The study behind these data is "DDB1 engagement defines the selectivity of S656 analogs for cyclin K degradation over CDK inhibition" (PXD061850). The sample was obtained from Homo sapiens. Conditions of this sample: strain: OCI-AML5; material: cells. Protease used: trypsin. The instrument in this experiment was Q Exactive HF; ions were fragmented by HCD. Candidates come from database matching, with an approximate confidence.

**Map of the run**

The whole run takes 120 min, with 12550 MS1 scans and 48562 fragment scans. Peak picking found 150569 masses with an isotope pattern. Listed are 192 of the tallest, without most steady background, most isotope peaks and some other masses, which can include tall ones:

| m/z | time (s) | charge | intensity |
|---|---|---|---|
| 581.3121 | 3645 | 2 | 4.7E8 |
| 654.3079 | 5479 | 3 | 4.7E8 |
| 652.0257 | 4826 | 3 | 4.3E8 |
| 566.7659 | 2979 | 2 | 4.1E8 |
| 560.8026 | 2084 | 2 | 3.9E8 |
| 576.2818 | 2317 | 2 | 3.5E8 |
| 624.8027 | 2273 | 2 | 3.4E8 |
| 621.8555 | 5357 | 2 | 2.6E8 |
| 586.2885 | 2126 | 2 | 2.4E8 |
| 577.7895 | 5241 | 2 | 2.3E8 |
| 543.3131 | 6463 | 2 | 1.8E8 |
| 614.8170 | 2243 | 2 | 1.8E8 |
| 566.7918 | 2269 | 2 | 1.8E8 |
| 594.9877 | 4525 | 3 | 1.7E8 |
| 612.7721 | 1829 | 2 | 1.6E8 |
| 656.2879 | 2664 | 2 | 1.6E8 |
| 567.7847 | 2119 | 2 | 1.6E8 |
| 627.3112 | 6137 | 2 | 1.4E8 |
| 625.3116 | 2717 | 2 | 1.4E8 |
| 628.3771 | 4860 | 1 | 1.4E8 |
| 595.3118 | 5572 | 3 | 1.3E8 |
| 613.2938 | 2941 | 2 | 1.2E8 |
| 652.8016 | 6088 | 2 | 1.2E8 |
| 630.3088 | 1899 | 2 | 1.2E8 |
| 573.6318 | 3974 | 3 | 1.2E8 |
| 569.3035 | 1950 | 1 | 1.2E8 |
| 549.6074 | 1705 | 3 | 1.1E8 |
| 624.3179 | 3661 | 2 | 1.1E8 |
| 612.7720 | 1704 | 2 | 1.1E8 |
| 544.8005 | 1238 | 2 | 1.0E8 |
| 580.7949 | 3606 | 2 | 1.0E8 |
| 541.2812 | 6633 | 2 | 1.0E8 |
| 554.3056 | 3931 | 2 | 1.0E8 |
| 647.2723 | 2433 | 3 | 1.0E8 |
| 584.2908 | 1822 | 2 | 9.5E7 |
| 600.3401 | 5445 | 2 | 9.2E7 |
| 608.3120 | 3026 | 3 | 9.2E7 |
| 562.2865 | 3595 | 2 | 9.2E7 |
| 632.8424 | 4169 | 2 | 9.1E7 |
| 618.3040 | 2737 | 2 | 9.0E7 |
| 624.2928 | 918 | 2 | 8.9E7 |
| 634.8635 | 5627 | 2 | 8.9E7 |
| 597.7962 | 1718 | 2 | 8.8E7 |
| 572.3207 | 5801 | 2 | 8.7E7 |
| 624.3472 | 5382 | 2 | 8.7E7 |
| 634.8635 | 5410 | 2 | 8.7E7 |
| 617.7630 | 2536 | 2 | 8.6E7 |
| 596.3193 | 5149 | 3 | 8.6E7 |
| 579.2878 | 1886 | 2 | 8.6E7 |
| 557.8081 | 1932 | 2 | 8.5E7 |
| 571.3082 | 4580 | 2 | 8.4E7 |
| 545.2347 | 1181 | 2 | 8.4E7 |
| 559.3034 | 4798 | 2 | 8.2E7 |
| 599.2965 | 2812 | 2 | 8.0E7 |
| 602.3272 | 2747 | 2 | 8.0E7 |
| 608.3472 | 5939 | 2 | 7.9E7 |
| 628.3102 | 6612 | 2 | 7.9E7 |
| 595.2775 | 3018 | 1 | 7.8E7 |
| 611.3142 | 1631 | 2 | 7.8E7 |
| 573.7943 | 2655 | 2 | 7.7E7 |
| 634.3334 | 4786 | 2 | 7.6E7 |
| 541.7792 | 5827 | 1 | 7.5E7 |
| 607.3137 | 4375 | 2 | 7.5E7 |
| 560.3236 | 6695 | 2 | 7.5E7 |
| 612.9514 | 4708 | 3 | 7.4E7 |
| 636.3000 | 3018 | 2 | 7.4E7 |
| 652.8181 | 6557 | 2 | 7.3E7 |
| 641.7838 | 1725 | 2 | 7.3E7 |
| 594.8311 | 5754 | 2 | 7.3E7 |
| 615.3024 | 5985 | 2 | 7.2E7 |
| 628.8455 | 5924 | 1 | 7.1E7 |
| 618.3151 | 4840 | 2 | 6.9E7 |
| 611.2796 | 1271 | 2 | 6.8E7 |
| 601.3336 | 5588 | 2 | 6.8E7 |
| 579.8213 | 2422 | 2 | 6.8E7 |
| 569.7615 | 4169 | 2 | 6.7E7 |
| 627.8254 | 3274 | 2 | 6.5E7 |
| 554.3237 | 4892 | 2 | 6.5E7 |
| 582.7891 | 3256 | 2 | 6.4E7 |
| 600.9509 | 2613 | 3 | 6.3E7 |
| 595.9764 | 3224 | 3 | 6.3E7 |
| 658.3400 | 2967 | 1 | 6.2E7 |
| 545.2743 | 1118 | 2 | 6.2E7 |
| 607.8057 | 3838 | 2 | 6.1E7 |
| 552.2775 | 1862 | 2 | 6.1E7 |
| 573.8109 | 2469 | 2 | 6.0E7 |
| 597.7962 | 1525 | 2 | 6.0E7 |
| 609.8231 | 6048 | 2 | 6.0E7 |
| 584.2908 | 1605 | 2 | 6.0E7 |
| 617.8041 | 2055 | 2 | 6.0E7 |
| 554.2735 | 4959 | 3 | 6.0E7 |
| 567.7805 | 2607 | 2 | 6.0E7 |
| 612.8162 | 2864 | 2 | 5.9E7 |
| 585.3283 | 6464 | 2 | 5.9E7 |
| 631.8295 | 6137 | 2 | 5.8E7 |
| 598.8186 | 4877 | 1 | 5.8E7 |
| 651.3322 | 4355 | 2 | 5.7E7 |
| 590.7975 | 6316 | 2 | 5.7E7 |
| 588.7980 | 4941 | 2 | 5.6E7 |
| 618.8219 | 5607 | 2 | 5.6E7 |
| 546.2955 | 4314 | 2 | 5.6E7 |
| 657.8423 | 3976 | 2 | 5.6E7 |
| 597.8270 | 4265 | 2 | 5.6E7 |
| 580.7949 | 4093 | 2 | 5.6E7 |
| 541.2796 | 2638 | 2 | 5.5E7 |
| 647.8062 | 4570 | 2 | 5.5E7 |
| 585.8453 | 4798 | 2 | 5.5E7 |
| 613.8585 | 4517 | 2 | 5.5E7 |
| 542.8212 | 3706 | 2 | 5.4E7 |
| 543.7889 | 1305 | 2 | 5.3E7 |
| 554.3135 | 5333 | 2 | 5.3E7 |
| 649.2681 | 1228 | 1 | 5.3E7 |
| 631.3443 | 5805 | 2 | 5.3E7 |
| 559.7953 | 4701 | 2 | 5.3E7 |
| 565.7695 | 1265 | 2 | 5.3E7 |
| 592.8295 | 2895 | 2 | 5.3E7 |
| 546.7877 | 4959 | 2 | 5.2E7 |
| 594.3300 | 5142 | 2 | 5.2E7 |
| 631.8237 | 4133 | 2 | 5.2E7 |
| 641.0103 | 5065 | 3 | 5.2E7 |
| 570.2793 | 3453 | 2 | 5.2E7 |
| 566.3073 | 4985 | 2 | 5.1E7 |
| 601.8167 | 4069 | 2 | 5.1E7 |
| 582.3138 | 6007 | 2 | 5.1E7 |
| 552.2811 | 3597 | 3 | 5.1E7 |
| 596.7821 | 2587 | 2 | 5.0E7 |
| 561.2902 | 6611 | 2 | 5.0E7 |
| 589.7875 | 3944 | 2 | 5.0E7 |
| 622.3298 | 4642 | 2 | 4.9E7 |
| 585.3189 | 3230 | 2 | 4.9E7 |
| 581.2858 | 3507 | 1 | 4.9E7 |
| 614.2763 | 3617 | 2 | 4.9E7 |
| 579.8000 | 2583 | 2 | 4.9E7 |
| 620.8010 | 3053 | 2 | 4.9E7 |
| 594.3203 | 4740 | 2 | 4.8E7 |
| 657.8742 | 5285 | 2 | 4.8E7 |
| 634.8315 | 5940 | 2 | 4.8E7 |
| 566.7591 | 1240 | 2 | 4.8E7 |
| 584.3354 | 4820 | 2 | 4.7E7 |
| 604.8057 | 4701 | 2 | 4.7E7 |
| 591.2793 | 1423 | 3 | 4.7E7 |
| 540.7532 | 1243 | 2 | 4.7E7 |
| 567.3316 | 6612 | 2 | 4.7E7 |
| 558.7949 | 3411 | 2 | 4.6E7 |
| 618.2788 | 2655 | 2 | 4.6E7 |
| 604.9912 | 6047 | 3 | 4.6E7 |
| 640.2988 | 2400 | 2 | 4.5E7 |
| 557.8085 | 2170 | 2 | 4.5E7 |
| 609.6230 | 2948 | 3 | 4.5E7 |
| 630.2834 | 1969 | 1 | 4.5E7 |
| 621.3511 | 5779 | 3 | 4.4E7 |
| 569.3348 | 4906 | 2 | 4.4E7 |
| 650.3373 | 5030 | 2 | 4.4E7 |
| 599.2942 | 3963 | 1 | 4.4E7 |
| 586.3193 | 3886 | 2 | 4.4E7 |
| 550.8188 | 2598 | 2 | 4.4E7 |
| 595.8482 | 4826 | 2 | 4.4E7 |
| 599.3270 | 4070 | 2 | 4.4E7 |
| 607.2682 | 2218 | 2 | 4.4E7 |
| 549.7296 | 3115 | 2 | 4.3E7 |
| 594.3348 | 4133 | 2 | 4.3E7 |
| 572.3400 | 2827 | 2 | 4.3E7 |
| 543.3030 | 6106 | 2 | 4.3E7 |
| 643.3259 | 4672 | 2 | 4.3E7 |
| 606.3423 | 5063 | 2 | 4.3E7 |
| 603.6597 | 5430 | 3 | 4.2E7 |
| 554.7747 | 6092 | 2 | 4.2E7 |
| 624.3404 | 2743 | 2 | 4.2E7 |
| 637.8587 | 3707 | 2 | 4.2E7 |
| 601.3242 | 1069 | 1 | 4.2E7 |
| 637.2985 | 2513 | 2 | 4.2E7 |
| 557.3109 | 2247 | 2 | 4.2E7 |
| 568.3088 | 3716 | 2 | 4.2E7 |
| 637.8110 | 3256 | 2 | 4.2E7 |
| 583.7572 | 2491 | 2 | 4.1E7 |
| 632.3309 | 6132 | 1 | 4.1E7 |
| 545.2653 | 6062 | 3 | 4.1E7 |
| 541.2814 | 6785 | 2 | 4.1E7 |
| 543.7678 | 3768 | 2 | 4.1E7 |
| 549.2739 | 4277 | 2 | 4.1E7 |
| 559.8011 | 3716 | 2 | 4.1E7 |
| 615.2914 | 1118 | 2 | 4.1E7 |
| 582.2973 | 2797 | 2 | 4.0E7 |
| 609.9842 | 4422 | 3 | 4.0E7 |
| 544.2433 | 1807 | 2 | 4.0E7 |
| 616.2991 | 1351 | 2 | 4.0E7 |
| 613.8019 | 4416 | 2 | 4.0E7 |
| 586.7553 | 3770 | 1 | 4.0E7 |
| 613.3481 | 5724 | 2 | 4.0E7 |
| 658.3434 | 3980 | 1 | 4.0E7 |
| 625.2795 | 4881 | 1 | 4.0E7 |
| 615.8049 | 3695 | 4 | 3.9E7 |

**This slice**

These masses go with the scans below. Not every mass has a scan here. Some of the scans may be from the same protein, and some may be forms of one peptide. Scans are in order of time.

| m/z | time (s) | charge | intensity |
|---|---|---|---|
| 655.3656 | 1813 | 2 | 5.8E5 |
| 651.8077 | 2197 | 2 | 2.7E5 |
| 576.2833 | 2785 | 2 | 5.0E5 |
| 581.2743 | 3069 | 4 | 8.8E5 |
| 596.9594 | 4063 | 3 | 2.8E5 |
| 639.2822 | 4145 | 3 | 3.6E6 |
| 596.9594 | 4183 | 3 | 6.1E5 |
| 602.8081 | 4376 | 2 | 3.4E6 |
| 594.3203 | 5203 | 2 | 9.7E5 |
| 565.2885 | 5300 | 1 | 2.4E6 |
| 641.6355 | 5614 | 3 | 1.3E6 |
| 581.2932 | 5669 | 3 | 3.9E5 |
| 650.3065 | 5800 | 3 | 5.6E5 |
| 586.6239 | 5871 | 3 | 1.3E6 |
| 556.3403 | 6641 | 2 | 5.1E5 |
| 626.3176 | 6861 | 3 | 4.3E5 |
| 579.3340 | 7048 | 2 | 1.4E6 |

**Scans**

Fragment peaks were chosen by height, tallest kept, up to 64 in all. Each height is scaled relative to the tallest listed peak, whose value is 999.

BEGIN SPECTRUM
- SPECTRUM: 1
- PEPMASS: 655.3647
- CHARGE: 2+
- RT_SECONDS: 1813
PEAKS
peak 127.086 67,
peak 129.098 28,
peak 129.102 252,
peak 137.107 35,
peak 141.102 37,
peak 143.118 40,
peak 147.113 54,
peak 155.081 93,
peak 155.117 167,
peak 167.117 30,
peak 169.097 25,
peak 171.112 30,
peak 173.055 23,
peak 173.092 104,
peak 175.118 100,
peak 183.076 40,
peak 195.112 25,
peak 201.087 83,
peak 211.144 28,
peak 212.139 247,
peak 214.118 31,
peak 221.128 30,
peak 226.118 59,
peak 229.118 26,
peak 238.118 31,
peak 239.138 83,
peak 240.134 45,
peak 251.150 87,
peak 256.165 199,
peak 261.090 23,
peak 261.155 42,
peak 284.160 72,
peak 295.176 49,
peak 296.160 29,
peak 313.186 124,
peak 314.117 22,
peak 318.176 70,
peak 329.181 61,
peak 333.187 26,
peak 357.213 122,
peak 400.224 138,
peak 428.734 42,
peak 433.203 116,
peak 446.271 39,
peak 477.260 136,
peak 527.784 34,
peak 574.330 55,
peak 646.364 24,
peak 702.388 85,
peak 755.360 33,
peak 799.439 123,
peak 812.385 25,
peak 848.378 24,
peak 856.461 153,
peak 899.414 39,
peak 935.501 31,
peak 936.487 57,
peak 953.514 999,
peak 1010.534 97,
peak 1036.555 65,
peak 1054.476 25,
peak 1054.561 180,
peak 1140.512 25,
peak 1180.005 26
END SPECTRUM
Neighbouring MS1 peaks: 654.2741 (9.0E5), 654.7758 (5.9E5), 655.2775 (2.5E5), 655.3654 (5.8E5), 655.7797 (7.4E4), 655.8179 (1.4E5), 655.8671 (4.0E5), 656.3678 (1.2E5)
Peptide: [Delta:H(2)C(2)]-TKTPGPGAQSALR (about even, 50%)
Source protein: Small ribosomal subunit protein uS11 (RPS14, P62263), if the peptide is right
Matched peaks: 953.514 (y10) | 256.165 (b2) | 1054.561 (y11) | 856.461 (y9) | 400.224 (y8²⁺) | 477.260 (y10²⁺) | 799.439 (y8) | 357.213 (b3) | 175.118 (y1) | 155.081 (int(PG)) | 702.388 (y7) | 239.138 (b2-NH3) | 127.086 (int(PG-CO)) | 1036.555 (y11-H2O) | 226.118 (int(PGA)) | 936.487 (y10-NH3) | 574.330 (y5) | 428.734 (y9²⁺) | 446.271 (y4) | 527.784 (y11²⁺) | 935.501 (y10-H2O) | 296.160 (b6-NH3²⁺) | 333.187 (b7²⁺) | 646.364 (p-H2O²⁺)

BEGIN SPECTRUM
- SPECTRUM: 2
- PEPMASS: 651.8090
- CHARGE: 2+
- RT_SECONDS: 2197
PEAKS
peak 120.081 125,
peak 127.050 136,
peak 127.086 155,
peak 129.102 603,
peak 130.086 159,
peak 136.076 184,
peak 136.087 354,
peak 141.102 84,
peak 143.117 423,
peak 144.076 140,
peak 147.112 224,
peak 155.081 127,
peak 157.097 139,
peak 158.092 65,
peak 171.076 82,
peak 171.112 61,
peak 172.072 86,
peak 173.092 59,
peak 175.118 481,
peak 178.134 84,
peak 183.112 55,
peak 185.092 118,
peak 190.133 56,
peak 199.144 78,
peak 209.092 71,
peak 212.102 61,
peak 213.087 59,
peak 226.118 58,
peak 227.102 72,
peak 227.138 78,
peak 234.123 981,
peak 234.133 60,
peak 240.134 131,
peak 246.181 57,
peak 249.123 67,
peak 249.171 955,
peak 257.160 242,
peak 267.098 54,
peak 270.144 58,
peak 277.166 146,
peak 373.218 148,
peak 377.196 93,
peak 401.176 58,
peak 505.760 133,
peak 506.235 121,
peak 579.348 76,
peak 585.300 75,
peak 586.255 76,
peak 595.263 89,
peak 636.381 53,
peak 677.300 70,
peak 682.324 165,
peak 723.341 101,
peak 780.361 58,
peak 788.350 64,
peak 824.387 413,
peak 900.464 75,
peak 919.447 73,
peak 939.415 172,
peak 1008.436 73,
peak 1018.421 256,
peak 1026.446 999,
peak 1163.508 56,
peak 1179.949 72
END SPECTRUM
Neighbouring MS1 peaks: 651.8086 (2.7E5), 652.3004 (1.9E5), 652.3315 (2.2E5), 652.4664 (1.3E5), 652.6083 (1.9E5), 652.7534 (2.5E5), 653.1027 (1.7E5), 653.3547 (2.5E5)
Peptide: [Delta:H(2)C(2)]-IHSDTFASGGER (more likely than not, 80%)
Source protein: TGF-beta-activated kinase 1 and MAP3K7-binding protein 1 (TAB1, Q15750), if the peptide is right
Matched peaks: 1026.446 (y10) | 249.171 (a2) | 175.118 (y1) | 824.387 (y8) | 939.415 (y9) | 277.166 (b2) | 120.081 (F immonium) | 723.341 (y7) | 1008.436 (y10-H2O) | 158.092 (y1-NH3) | 780.361 (b7-H2O) | 401.176 (y4-NH3) | 1163.508 (y11)

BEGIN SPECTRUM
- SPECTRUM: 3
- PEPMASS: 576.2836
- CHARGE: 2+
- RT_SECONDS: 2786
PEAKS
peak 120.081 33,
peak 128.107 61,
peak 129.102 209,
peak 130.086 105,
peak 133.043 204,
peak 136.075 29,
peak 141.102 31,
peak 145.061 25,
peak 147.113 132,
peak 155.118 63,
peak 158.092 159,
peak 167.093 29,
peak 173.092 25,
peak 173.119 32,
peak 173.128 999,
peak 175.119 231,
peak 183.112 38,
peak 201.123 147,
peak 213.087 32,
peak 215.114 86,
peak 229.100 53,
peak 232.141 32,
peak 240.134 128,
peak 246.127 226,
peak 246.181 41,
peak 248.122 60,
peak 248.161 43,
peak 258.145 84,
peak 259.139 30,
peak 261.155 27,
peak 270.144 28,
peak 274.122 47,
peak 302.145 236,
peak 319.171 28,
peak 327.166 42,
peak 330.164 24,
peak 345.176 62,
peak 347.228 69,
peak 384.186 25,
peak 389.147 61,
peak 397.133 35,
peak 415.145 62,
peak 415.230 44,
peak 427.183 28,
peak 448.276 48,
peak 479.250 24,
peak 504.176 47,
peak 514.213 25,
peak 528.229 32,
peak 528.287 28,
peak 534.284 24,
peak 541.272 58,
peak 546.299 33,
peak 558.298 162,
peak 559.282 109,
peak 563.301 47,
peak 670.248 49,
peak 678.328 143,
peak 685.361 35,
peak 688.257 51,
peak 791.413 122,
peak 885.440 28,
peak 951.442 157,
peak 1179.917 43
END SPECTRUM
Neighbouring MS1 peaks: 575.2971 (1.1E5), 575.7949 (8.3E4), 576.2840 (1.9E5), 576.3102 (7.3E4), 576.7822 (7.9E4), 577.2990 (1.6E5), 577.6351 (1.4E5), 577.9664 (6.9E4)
Peptide: TVC[Carbamidomethyl]LDDTTVK (almost certain, 99%)
Source protein: Ras-related protein Rab-5A (RAB5A, P20339) (or a close relative)
Matched peaks: 173.128 (a2) | 129.102 (y1-H2O) | 133.043 (C(cam) immonium) | 951.442 (y8) | 201.123 (b2) | 678.328 (y6) | 147.113 (y1) | 791.413 (y7) | 130.086 (y1-NH3) | 347.228 (y3) | 389.147 (int(C[Carbamidomethyl]LD)) | 448.276 (y4) | 504.176 (int(C[Carbamidomethyl]LDD)) | 563.301 (y5) | 246.181 (y2) | 183.112 (b2-H2O)

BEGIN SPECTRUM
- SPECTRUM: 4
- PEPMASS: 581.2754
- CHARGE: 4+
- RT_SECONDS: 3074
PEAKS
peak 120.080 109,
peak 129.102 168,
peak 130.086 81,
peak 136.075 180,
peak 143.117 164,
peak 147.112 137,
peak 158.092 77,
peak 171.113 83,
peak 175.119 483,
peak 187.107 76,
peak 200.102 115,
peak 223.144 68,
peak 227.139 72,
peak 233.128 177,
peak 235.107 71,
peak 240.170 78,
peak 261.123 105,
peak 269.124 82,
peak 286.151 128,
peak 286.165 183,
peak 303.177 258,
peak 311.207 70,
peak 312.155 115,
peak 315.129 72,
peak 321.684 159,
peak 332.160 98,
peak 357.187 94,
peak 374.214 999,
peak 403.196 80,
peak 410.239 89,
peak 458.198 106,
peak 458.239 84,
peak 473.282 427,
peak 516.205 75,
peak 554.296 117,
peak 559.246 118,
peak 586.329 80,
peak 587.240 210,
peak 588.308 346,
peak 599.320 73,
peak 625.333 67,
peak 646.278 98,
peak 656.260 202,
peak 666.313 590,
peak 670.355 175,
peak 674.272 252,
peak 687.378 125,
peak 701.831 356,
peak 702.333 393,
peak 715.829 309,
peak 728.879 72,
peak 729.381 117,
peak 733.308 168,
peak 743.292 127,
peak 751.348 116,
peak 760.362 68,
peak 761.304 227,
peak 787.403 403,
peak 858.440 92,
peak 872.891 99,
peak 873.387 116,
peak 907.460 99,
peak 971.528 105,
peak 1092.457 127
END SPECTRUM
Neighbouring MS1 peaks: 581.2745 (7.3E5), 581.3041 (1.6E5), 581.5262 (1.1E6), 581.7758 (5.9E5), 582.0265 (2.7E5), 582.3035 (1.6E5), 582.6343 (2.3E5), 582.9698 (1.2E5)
Peptide: none found

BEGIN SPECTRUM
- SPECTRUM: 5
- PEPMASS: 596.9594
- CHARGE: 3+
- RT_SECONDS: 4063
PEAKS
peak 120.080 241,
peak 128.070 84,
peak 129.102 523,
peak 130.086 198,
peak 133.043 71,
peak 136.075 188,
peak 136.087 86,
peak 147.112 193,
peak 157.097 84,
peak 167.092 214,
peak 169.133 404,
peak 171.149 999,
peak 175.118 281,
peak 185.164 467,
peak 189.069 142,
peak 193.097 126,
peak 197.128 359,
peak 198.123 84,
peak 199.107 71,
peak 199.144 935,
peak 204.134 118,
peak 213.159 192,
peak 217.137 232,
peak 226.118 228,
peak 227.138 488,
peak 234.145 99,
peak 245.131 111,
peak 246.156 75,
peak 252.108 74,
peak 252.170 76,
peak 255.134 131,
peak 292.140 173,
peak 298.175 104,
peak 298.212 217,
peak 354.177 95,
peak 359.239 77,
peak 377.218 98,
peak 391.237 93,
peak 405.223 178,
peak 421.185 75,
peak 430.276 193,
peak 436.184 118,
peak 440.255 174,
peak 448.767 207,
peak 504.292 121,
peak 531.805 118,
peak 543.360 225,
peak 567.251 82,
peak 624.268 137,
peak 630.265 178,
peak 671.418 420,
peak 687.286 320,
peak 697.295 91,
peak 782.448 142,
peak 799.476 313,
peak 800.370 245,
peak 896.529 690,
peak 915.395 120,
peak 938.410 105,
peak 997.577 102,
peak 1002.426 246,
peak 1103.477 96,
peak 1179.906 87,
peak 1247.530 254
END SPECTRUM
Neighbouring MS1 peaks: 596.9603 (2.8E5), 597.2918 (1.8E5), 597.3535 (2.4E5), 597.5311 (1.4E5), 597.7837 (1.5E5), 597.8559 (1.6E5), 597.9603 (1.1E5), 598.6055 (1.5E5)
Peptide: VVVLMGSTSDLGH[Carbamidomethyl]C[Carbamidomethyl]EK (more likely than not, 75%)
Source protein: Bifunctional phosphoribosylaminoimidazole carboxylase/phosphoribosylaminoimidazole succinocarboxamide synthetase (PAICS, P22234), if the peptide is right
Matched peaks: 171.149 (a2) | 199.144 (b2) | 129.102 (y1-H2O) | 687.286 (y5) | 1247.530 (y11) | 1002.426 (y8) | 800.370 (y6) | 298.212 (b3) | 130.086 (y1-NH3) | 147.112 (y1) | 630.265 (y4) | 624.268 (y11²⁺) | 915.395 (y7) | 436.184 (y3) | 1103.477 (y9) | 133.043 (C(cam) immonium)

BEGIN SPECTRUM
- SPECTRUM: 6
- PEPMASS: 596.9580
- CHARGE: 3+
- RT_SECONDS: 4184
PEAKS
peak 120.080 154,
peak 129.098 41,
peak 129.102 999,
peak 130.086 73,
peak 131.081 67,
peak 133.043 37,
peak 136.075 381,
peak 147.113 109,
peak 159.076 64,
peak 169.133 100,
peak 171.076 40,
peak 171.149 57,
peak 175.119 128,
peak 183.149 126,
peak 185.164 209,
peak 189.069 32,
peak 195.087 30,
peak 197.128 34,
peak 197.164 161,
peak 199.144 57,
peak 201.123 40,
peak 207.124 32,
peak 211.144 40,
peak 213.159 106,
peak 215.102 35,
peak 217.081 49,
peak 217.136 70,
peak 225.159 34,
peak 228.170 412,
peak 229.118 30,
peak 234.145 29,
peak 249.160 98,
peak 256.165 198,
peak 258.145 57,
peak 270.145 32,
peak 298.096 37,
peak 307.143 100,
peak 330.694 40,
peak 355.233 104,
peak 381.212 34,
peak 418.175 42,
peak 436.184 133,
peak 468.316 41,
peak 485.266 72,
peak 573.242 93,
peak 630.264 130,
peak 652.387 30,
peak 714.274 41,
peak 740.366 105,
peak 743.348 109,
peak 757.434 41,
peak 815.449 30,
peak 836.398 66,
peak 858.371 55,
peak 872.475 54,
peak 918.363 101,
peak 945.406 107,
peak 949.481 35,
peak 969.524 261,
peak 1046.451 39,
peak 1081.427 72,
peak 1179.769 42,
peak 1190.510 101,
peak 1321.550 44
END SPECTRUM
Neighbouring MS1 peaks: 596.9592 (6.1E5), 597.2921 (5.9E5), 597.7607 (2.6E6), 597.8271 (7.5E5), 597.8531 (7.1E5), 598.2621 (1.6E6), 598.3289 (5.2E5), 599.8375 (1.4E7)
Peptide: [Carbamidomethyl]-VVVLMGSTSDLGHC[Carbamidomethyl]EK (more likely than not, 70%)
Source protein: Bifunctional phosphoribosylaminoimidazole carboxylase/phosphoribosylaminoimidazole succinocarboxamide synthetase (PAICS, P22234), if the peptide is right
Matched peaks: 129.102 (a1) | 228.170 (a2) | 185.164 (int(VL-CO)) | 256.165 (b2) | 436.184 (y3) | 630.264 (y5) | 743.348 (y6) | 147.113 (y1) | 945.406 (y8) | 213.159 (int(VL)) | 355.233 (b3) | 1190.510 (y11) | 573.242 (y4) | 130.086 (y1-NH3) | 199.144 (int(VV)) | 171.149 (int(VV-CO)) | 258.145 (y2-H2O) | 858.371 (y7) | 1321.550 (y12) | 418.175 (y3-H2O) | 468.316 (b4) | 201.123 (int(DL-CO)) | 1046.451 (y9) | 133.043 (C(cam) immonium) | 298.096 (int(HC[Carbamidomethyl])) | 189.069 (int(MG)) | 195.087 (int(GH)) | 229.118 (int(DL))

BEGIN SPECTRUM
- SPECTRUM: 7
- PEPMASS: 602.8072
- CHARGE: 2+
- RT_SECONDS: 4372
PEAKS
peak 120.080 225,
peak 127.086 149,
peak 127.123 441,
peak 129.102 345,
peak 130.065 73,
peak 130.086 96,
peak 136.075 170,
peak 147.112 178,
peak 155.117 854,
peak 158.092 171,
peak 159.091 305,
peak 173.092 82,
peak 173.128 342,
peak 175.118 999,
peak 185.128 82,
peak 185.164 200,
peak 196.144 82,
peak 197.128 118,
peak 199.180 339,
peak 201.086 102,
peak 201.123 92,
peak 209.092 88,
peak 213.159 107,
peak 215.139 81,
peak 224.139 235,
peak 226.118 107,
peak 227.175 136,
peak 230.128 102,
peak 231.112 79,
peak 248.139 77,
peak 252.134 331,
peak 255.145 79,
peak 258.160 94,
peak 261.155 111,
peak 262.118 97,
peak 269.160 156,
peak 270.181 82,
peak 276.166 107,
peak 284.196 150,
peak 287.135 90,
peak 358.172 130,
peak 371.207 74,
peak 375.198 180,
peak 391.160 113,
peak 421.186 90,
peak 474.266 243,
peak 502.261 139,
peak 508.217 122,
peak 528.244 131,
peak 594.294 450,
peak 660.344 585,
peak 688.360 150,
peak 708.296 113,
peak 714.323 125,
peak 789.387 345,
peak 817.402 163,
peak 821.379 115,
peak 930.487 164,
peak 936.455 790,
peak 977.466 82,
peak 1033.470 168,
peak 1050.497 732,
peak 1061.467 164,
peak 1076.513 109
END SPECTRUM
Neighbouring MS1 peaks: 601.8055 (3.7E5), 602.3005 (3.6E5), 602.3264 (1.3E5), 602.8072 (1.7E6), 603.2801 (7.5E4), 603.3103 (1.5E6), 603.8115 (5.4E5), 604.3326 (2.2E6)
Peptide: [Delta:H(2)C(2)]-KNFEWVAER (highly likely, 90%)
Source protein: Bifunctional phosphoribosylaminoimidazole carboxylase/phosphoribosylaminoimidazole succinocarboxamide synthetase (PAICS, P22234)
Matched peaks: 175.118 (y1) | 155.117 (b1) | 936.455 (y7) | 1050.497 (y8) | 660.344 (y5) | 594.294 (p-NH3²⁺) | 127.123 (a1) | 789.387 (y6) | 252.134 (b2-NH3) | 159.091 (W immonium) | 474.266 (y4) | 120.080 (F immonium) | 375.198 (y3) | 158.092 (y1-NH3) | 1033.470 (y8-NH3) | 269.160 (b2) | 528.244 (b4-NH3) | 358.172 (y3-NH3) | 714.323 (b5-NH3) | 391.160 (int(NFE)) | 201.086 (int(AE)) | 262.118 (int(NF)) | 287.135 (y2-NH3) | 173.092 (int(AE-CO))

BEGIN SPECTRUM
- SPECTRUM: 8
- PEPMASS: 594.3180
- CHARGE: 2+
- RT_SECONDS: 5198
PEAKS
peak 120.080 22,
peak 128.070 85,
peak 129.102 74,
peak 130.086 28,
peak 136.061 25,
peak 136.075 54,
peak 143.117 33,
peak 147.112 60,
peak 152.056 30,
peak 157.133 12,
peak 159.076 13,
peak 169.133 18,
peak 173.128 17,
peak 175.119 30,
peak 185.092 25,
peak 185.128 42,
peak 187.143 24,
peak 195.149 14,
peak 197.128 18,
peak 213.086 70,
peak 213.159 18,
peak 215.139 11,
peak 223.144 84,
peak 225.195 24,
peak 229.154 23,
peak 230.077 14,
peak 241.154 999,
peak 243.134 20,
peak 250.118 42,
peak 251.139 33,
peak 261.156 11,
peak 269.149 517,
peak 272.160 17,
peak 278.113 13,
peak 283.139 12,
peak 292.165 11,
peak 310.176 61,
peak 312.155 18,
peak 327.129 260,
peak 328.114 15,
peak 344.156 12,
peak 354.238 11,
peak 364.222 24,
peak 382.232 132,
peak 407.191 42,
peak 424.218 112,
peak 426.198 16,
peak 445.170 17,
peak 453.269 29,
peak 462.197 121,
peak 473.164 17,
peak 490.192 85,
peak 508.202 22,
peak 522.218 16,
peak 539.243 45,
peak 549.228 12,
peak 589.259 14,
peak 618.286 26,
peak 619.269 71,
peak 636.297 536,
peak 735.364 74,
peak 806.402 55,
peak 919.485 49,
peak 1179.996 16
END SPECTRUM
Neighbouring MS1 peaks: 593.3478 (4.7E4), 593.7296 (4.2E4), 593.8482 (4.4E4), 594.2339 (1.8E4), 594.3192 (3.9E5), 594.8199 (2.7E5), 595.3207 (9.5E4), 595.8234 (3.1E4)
Peptide: [Delta:H(2)C(2)]-ELLAVPDNYK (highly likely, 90%)
Source protein: Phosphoserine aminotransferase (PSAT1, Q9Y617)
Matched peaks: 241.154 (a2) | 636.297 (y5) | 269.149 (b2) | 327.129 (int(PDN)) | 382.232 (b3) | 424.218 (y3) | 490.192 (int(PDNY)) | 128.070 (a1) | 735.364 (y6) | 129.102 (y1-H2O) | 619.269 (y5-NH3) | 213.086 (int(PD)) | 310.176 (y2) | 147.112 (y1) | 806.402 (y7) | 136.075 (Y immonium) | 919.485 (y8) | 539.243 (y4) | 407.191 (y3-NH3) | 185.128 (int(LA)) | 250.118 (int(NY-CO)) | 251.139 (b2-H2O) | 453.269 (b4) | 130.086 (y1-NH3) | 618.286 (y5-H2O) | 185.092 (int(PD-CO)) | 364.222 (b3-H2O) | 169.133 (int(VP-CO)) | 312.155 (int(VPD)) | 197.128 (int(VP)) | 522.218 (y4-NH3) | 426.198 (int(VPDN)) | 230.077 (int(DN)) | 278.113 (int(NY)) | 157.133 (int(LA-CO)) | 354.238 (a3) | 292.165 (y2-H2O)

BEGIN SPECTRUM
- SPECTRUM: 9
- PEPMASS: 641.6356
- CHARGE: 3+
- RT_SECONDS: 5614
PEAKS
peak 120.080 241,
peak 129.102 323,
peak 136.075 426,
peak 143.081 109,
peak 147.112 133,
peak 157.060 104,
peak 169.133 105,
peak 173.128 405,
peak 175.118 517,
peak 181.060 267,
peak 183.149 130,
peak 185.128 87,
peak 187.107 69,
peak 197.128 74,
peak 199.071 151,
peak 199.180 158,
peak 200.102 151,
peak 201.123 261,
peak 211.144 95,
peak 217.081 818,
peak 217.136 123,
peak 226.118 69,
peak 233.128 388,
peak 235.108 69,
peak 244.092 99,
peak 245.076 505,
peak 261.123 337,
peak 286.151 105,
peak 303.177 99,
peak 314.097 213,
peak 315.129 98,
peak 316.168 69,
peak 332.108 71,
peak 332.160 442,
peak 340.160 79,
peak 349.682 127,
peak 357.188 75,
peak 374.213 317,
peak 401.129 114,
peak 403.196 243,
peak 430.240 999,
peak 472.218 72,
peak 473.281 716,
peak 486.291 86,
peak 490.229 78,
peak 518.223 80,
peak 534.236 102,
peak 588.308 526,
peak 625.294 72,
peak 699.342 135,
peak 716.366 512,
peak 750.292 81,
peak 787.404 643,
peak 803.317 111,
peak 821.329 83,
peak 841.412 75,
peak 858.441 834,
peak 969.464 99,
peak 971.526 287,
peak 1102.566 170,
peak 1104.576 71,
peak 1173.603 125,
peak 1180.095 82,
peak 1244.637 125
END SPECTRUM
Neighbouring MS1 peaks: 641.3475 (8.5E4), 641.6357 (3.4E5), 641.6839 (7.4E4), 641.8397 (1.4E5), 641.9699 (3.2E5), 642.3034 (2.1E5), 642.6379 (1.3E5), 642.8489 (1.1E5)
Peptide: DESSPYAAMLAAQDVAQR (almost certain, 99%)
Source protein: Small ribosomal subunit protein uS11 (RPS14, P62263)
Matched peaks: 858.441 (y8) | 217.081 (a2) | 473.281 (y4) | 787.404 (y7) | 588.308 (y5) | 175.118 (y1) | 716.366 (y6) | 245.076 (b2) | 332.160 (int(PYA)) | 136.075 (Y immonium) | 233.128 (int(PY-CO)) | 261.123 (int(PY)) | 374.213 (y3) | 971.526 (y9) | 403.196 (int(PYAA)) | 314.097 (b3-H2O) | 1102.566 (y10) | 200.102 (int(AQ)) | 699.342 (y6-NH3) | 349.682 (y6-H2O²⁺) | 1173.603 (y11) | 1244.637 (y12) | 401.129 (b4-H2O) | 803.317 (b8-H2O) | 143.081 (int(AA)) | 286.151 (y2-NH3) | 534.236 (int(PYAAM)) | 244.092 (int(QD)) | 303.177 (y2) | 315.129 (int(AQD)) | 185.128 (int(LA)) | 821.329 (b8) | 750.292 (b7) | 357.188 (y3-NH3) | 841.412 (y8-NH3) | 332.108 (b3) | 235.108 (int(YA)) | 316.168 (int(AML))

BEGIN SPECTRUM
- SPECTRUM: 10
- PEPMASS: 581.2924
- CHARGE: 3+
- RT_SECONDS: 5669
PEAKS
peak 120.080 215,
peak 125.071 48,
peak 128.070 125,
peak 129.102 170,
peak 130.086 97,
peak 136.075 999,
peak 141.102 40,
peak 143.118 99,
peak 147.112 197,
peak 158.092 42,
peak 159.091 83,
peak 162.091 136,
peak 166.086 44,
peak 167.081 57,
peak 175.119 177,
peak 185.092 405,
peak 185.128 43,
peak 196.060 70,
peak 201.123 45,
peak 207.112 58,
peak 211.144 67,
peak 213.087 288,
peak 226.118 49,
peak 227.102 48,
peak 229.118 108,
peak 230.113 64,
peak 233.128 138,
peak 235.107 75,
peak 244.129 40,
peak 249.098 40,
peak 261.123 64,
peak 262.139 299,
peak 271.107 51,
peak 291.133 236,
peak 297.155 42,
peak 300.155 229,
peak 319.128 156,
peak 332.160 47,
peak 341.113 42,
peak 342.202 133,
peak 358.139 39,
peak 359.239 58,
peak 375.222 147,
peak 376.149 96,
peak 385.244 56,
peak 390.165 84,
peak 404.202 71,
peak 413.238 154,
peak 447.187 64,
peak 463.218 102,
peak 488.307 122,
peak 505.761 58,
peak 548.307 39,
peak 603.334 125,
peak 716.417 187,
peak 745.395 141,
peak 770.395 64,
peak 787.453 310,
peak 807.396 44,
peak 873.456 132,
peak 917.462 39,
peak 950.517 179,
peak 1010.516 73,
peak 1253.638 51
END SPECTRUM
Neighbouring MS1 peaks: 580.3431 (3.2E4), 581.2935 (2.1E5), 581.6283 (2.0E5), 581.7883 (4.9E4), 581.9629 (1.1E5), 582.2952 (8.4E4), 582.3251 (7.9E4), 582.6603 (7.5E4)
Peptide: [Delta:H(2)C(2)]-YEAVGSVHQAWEAIR (highly likely, 85%)
Source protein: Methylthioribose-1-phosphate isomerase (MRI1, Q9BV20)
Matched peaks: 136.075 (Y immonium) | 291.133 (a2) | 300.155 (int(EAV)) | 175.119 (y1) | 319.128 (b2) | 745.395 (y6) | 162.091 (a1) | 873.456 (y7) | 390.165 (b3) | 159.091 (W immonium) | 1010.516 (y8) | 359.239 (y3) | 505.761 (y8²⁺) | 1253.638 (y11) | 226.118 (int(VGS-H2O)) | 158.092 (y1-NH3) | 244.129 (int(VGS))

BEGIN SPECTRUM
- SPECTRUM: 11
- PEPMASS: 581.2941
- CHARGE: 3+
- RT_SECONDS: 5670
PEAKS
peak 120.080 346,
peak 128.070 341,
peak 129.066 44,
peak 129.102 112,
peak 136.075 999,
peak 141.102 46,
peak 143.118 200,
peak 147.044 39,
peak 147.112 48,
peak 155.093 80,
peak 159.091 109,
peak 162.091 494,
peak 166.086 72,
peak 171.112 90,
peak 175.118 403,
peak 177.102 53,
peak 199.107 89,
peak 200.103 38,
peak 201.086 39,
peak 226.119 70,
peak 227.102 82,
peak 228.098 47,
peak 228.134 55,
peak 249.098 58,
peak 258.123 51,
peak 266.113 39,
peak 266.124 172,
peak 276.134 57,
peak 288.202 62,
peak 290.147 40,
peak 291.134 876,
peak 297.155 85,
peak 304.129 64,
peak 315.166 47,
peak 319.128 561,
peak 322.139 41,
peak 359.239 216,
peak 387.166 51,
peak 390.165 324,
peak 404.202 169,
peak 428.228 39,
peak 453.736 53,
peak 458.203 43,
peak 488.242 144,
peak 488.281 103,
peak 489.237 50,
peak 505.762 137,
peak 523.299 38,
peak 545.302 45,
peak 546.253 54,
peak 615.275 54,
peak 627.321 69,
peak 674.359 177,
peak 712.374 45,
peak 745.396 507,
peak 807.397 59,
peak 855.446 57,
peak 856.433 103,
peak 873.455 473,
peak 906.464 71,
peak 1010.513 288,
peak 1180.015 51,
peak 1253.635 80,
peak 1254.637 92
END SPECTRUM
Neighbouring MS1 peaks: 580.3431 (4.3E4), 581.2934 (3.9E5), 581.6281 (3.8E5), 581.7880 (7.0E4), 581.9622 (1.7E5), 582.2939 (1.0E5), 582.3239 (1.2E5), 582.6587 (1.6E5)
Same precursor as scan 10 and at about the same time. Recurring here: scan 10's b3, y1, y3, y6, y7, y8, y8²⁺ and y11.
Peptide: [Delta:H(2)C(2)]-YEAVGSVHQAWEAIR (highly likely, 85%)
Source protein: Methylthioribose-1-phosphate isomerase (MRI1, Q9BV20)
Matched peaks: 136.075 (Y immonium) | 291.134 (a2) | 319.128 (b2) | 745.396 (y6) | 162.091 (a1) | 873.455 (y7) | 175.118 (y1) | 390.165 (b3) | 1010.513 (y8) | 359.239 (y3) | 143.118 (int(AV-CO)) | 674.359 (y5) | 266.124 (int(HQ)) | 505.762 (y8²⁺) | 159.091 (W immonium) | 488.281 (y4) | 856.433 (y7-NH3) | 1254.637 (y11 13C) | 171.112 (int(AV)) | 1253.635 (y11) | 627.321 (y11²⁺) | 288.202 (y2) | 855.446 (y7-H2O) | 228.134 (int(AVG)) | 615.275 (b6-H2O) | 546.253 (b5) | 387.166 (int(AWE)) | 258.123 (int(AW)) | 489.237 (b4) | 315.166 (int(AVGS)) | 712.374 (y13²⁺) | 458.203 (int(AWEA)) | 428.228 (y7-H2O²⁺) | 201.086 (int(EA)) | 200.103 (int(QA))

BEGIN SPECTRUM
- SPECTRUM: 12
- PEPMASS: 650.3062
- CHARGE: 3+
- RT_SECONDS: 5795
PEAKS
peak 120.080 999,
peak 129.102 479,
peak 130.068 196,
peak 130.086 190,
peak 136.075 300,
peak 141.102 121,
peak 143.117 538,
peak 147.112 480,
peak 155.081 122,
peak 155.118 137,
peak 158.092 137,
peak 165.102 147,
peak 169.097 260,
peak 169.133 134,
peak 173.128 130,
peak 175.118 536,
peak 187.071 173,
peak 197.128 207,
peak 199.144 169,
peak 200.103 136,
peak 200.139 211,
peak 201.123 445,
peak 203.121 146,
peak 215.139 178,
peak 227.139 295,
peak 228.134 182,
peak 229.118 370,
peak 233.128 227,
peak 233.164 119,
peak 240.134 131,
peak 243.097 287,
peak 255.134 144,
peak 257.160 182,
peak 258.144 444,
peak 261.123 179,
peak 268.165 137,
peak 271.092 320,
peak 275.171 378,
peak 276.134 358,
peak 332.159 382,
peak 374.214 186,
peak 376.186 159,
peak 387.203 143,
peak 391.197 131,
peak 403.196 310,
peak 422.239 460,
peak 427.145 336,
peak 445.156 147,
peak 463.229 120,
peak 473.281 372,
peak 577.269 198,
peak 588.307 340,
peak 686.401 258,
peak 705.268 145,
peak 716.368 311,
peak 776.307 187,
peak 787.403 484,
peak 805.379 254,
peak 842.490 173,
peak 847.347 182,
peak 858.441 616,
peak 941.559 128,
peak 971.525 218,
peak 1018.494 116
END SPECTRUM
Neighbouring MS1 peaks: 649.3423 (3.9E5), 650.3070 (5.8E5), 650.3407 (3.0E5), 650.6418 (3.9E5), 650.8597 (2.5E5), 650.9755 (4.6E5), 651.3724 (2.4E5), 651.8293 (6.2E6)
Relative to scan 9, this peptide measures about 26.01 Da heavier. Shared peaks include scan 9's y1, y3, y4, y5, y6, y7, y8 and y9. Shifted by that mass: that scan's b2 to 271.092, b7 to 776.307, b8 to 847.347.
Peptide: [Delta:H(2)C(2)]-DESSPYAAMLAAQDVAQR (more likely than not, 80%)
Source protein: Small ribosomal subunit protein uS11 (RPS14, P62263), if the peptide is right
Matched peaks: 858.441 (y8) | 175.118 (y1) | 787.403 (y7) | 332.159 (int(PYA)) | 473.281 (y4) | 588.307 (y5) | 427.145 (b4-H2O) | 271.092 (b2) | 716.368 (y6) | 403.196 (int(PYAA)) | 136.075 (Y immonium) | 243.097 (a2) | 971.525 (y9) | 776.307 (b7) | 374.214 (y3) | 847.347 (b8) | 445.156 (b4) | 705.268 (b6) | 387.203 (int(AAML)) | 158.092 (y1-NH3)

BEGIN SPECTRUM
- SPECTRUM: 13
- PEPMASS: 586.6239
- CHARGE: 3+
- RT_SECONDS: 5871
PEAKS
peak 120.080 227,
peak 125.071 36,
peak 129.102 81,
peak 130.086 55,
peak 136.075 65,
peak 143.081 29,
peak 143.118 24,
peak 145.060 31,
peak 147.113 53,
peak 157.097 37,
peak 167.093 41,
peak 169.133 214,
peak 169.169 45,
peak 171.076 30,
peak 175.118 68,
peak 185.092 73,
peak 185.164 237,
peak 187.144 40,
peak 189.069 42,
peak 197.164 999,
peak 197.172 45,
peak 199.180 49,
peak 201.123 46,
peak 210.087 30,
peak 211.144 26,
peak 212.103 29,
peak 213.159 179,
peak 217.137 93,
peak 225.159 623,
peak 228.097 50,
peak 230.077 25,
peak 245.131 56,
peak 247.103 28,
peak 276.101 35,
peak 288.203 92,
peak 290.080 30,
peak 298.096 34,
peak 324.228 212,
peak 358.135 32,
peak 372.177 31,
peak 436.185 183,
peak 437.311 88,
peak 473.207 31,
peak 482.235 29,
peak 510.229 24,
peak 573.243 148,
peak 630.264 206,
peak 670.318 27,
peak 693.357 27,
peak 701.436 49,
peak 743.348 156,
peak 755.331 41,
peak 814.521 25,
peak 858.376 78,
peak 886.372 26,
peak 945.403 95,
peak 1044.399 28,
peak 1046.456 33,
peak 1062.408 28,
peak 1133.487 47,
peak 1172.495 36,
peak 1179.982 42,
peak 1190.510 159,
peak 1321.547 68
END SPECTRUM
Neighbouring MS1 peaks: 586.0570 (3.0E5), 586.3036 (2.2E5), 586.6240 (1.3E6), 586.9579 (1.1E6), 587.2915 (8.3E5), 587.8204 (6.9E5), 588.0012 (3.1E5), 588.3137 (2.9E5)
Peptide: [Delta:H(2)C(2)]-VVVLMGSTSDLGHC[Carbamidomethyl]EK (highly likely, 85%)
Source protein: Bifunctional phosphoribosylaminoimidazole carboxylase/phosphoribosylaminoimidazole succinocarboxamide synthetase (PAICS, P22234)
Matched peaks: 197.164 (a2) | 225.159 (b2) | 185.164 (int(VL-CO)) | 324.228 (b3) | 630.264 (y5) | 436.185 (y3) | 213.159 (int(VL)) | 1190.510 (y11) | 743.348 (y6) | 573.243 (y4) | 945.403 (y8) | 217.137 (int(LM-CO)) | 437.311 (b4) | 129.102 (y1-H2O) | 858.376 (y7) | 1321.547 (y12) | 245.131 (int(LM)) | 130.086 (y1-NH3) | 147.113 (y1) | 1133.487 (y10) | 189.069 (int(MG)) | 1172.495 (y11-H2O) | 276.101 (int(MGS)) | 298.096 (int(HC[Carbamidomethyl])) | 1046.456 (y9) | 145.060 (int(GS)) | 372.177 (y6²⁺) | 473.207 (y8²⁺) | 290.080 (int(C[Carbamidomethyl]E))

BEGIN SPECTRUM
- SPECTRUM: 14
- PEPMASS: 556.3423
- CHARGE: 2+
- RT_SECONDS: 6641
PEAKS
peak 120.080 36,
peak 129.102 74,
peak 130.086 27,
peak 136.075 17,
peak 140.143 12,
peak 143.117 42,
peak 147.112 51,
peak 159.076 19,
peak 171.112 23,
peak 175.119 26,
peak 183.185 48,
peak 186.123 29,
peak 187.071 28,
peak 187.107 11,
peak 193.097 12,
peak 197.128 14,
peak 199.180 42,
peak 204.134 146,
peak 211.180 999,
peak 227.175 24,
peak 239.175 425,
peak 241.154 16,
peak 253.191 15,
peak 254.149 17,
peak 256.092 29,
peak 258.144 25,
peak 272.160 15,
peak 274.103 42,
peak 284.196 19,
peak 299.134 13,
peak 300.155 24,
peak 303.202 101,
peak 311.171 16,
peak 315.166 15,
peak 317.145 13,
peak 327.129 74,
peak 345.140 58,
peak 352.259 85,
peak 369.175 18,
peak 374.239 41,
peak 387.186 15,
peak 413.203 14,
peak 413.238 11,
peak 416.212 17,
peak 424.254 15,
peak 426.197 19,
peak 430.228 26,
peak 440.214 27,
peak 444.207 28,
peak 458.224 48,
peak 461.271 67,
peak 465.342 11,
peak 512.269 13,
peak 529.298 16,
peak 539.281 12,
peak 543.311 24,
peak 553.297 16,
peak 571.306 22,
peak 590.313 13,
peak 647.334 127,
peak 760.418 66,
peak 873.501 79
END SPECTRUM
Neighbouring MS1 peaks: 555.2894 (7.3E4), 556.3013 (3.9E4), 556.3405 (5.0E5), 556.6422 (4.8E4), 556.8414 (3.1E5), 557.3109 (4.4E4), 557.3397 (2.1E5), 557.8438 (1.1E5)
Peptide: [Delta:H(2)C(2)]-LVLLGESAVGK (highly likely, 85%)
Source protein: Ras-related protein Rab-5A (RAB5A, P20339) (or a close relative)
Matched peaks: 211.180 (a2) | 239.175 (b2) | 204.134 (y2) | 647.334 (y7) | 303.202 (y3) | 352.259 (b3) | 873.501 (y9) | 129.102 (y1-H2O) | 461.271 (y5) | 760.418 (y8) | 345.140 (int(GESA)) | 147.112 (y1) | 199.180 (int(LL-CO)) | 143.117 (int(LG-CO)) | 274.103 (int(GES)) | 374.239 (y4) | 186.123 (y2-H2O) | 256.092 (int(GES-H2O)) | 187.071 (int(GE)) | 130.086 (y1-NH3) | 258.144 (int(SAV)) | 300.155 (int(LGE)) | 227.175 (int(LL)) | 171.112 (int(LG)) | 159.076 (int(SA)) | 284.196 (int(LLG)) | 315.166 (y7-H2O²⁺) | 387.186 (int(LGES)) | 590.313 (y6) | 413.238 (int(LLGE)) | 187.107 (y2-NH3) | 465.342 (b4)

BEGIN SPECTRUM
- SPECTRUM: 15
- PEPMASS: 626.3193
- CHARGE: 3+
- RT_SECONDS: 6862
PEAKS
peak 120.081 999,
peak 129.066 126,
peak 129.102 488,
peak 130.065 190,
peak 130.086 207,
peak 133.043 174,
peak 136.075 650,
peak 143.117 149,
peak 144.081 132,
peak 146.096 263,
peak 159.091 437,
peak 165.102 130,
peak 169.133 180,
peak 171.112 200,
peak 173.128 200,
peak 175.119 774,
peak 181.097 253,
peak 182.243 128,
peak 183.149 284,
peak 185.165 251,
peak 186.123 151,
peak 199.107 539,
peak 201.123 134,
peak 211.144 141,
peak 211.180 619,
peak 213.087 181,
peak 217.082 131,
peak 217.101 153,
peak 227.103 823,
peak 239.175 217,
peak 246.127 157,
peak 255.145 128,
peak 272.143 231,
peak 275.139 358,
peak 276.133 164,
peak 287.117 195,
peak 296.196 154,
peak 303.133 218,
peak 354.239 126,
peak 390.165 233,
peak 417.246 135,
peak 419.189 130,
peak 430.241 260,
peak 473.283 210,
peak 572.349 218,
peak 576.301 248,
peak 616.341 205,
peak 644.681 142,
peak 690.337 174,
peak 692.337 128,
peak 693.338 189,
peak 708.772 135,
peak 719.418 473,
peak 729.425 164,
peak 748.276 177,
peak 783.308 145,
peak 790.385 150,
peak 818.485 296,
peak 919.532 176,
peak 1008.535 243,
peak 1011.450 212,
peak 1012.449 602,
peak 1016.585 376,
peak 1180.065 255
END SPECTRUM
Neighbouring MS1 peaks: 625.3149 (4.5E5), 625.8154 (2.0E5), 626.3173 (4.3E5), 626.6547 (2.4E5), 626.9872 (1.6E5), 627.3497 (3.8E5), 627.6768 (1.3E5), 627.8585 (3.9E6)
Peptide: [Delta:H(2)C(2)]-AEYEGDGIPTVFVAVAGR (highly likely, 85%)
Source protein: Bifunctional phosphoribosylaminoimidazole carboxylase/phosphoribosylaminoimidazole succinocarboxamide synthetase (PAICS, P22234)
Matched peaks: 120.081 (F immonium) | 227.103 (b2) | 175.119 (y1) | 136.075 (Y immonium) | 199.107 (a2) | 719.418 (y7) | 1016.585 (y10) | 818.485 (y8) | 390.165 (b3) | 572.349 (y6) | 473.283 (y5) | 748.276 (b7) | 919.532 (y9) | 417.246 (int(VFVA))

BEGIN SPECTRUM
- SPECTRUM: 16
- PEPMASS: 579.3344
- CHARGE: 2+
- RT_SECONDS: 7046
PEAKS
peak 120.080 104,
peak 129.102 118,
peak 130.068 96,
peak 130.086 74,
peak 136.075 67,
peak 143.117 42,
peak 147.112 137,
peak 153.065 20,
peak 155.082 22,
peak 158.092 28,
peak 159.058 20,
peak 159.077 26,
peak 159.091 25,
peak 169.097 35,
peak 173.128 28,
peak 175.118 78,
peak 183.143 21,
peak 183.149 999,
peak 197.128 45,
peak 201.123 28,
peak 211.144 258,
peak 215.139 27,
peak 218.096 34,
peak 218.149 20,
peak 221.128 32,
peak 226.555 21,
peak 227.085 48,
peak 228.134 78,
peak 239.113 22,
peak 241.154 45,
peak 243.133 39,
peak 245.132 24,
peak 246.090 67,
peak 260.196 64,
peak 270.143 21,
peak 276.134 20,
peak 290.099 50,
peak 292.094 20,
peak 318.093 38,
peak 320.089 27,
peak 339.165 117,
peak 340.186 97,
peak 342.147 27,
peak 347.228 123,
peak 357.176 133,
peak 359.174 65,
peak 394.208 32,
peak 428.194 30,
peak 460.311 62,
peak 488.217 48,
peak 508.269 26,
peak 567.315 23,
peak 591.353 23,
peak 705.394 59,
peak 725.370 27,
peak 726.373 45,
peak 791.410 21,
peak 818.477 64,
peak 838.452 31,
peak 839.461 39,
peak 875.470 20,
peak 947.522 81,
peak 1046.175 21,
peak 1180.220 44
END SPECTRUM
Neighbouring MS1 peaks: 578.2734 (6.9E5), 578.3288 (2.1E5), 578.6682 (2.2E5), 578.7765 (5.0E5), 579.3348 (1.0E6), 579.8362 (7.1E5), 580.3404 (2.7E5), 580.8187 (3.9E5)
Peptide: [Delta:H(2)C(2)]-ALELNMLSLK (highly likely, 85%)
Source protein: Phosphoserine aminotransferase (PSAT1, Q9Y617)
Matched peaks: 183.149 (a2) | 211.144 (b2) | 147.112 (y1) | 357.176 (int(ELN)) | 347.228 (y3) | 129.102 (y1-H2O) | 339.165 (int(ELN-H2O)) | 340.186 (b3) | 947.522 (y8) | 228.134 (int(LN)) | 130.086 (y1-NH3) | 246.090 (int(NM)) | 359.174 (int(LNM)) | 260.196 (y2) | 818.477 (y7) | 460.311 (y4) | 705.394 (y6) | 488.217 (int(ELNM)) | 243.133 (int(LE)) | 218.096 (int(NM-CO)) | 201.123 (int(LS)) | 173.128 (int(LS-CO)) | 215.139 (int(LE-CO)) | 245.132 (int(ML)) | 591.353 (y5) | 567.315 (b5)

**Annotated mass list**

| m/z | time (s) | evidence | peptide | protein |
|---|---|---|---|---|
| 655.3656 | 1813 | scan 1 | [Delta:H(2)C(2)]-TKTPGPGAQSALR (uncertain) | RPS14, if the peptide is right |
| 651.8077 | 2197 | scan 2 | [Delta:H(2)C(2)]-IHSDTFASGGER (uncertain) | TAB1, if the peptide is right |
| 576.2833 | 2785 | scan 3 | TVC[Carbamidomethyl]LDDTTVK | RAB5A (or a close relative) |
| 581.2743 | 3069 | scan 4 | unknown | - |
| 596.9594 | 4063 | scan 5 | VVVLMGSTSDLGH[Carbamidomethyl]C[Carbamidomethyl]EK (uncertain) | PAICS, if the peptide is right |
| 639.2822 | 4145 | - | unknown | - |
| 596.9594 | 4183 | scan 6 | [Carbamidomethyl]-VVVLMGSTSDLGHC[Carbamidomethyl]EK (uncertain) | PAICS, if the peptide is right |
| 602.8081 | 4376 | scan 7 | [Delta:H(2)C(2)]-KNFEWVAER | PAICS |
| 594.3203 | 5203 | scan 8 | [Delta:H(2)C(2)]-ELLAVPDNYK | PSAT1 |
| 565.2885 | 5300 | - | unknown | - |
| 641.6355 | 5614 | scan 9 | DESSPYAAMLAAQDVAQR | RPS14 |
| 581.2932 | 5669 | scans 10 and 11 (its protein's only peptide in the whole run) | [Delta:H(2)C(2)]-YEAVGSVHQAWEAIR | MRI1 (rests on one peptide) |
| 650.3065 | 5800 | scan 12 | [Delta:H(2)C(2)]-DESSPYAAMLAAQDVAQR (uncertain) | RPS14, if the peptide is right |
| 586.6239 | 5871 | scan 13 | [Delta:H(2)C(2)]-VVVLMGSTSDLGHC[Carbamidomethyl]EK | PAICS |
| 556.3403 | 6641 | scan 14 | [Delta:H(2)C(2)]-LVLLGESAVGK | RAB5A (or a close relative) |
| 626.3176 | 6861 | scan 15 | [Delta:H(2)C(2)]-AEYEGDGIPTVFVAVAGR | PAICS |
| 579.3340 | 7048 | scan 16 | [Delta:H(2)C(2)]-ALELNMLSLK | PSAT1 |

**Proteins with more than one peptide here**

- Scans 3 and 14: 2 peptides of Ras-related protein Rab-5A (RAB5A, P20339). These scans cover residues 23-33 and 61-70 of its 215 residues. Each could also come from a close relative.
- Scans 7, 13 and 15: 3 peptides of Bifunctional phosphoribosylaminoimidazole carboxylase/phosphoribosylaminoimidazole succinocarboxamide synthetase (PAICS, P22234). These scans cover residues 247-255, 268-283 and 314-331 of its 425 residues. Scans 5 and 6 may belong here too.
- Scans 8 and 16: 2 peptides of Phosphoserine aminotransferase (PSAT1, Q9Y617). These scans cover residues 62-71 and 324-333 of its 370 residues.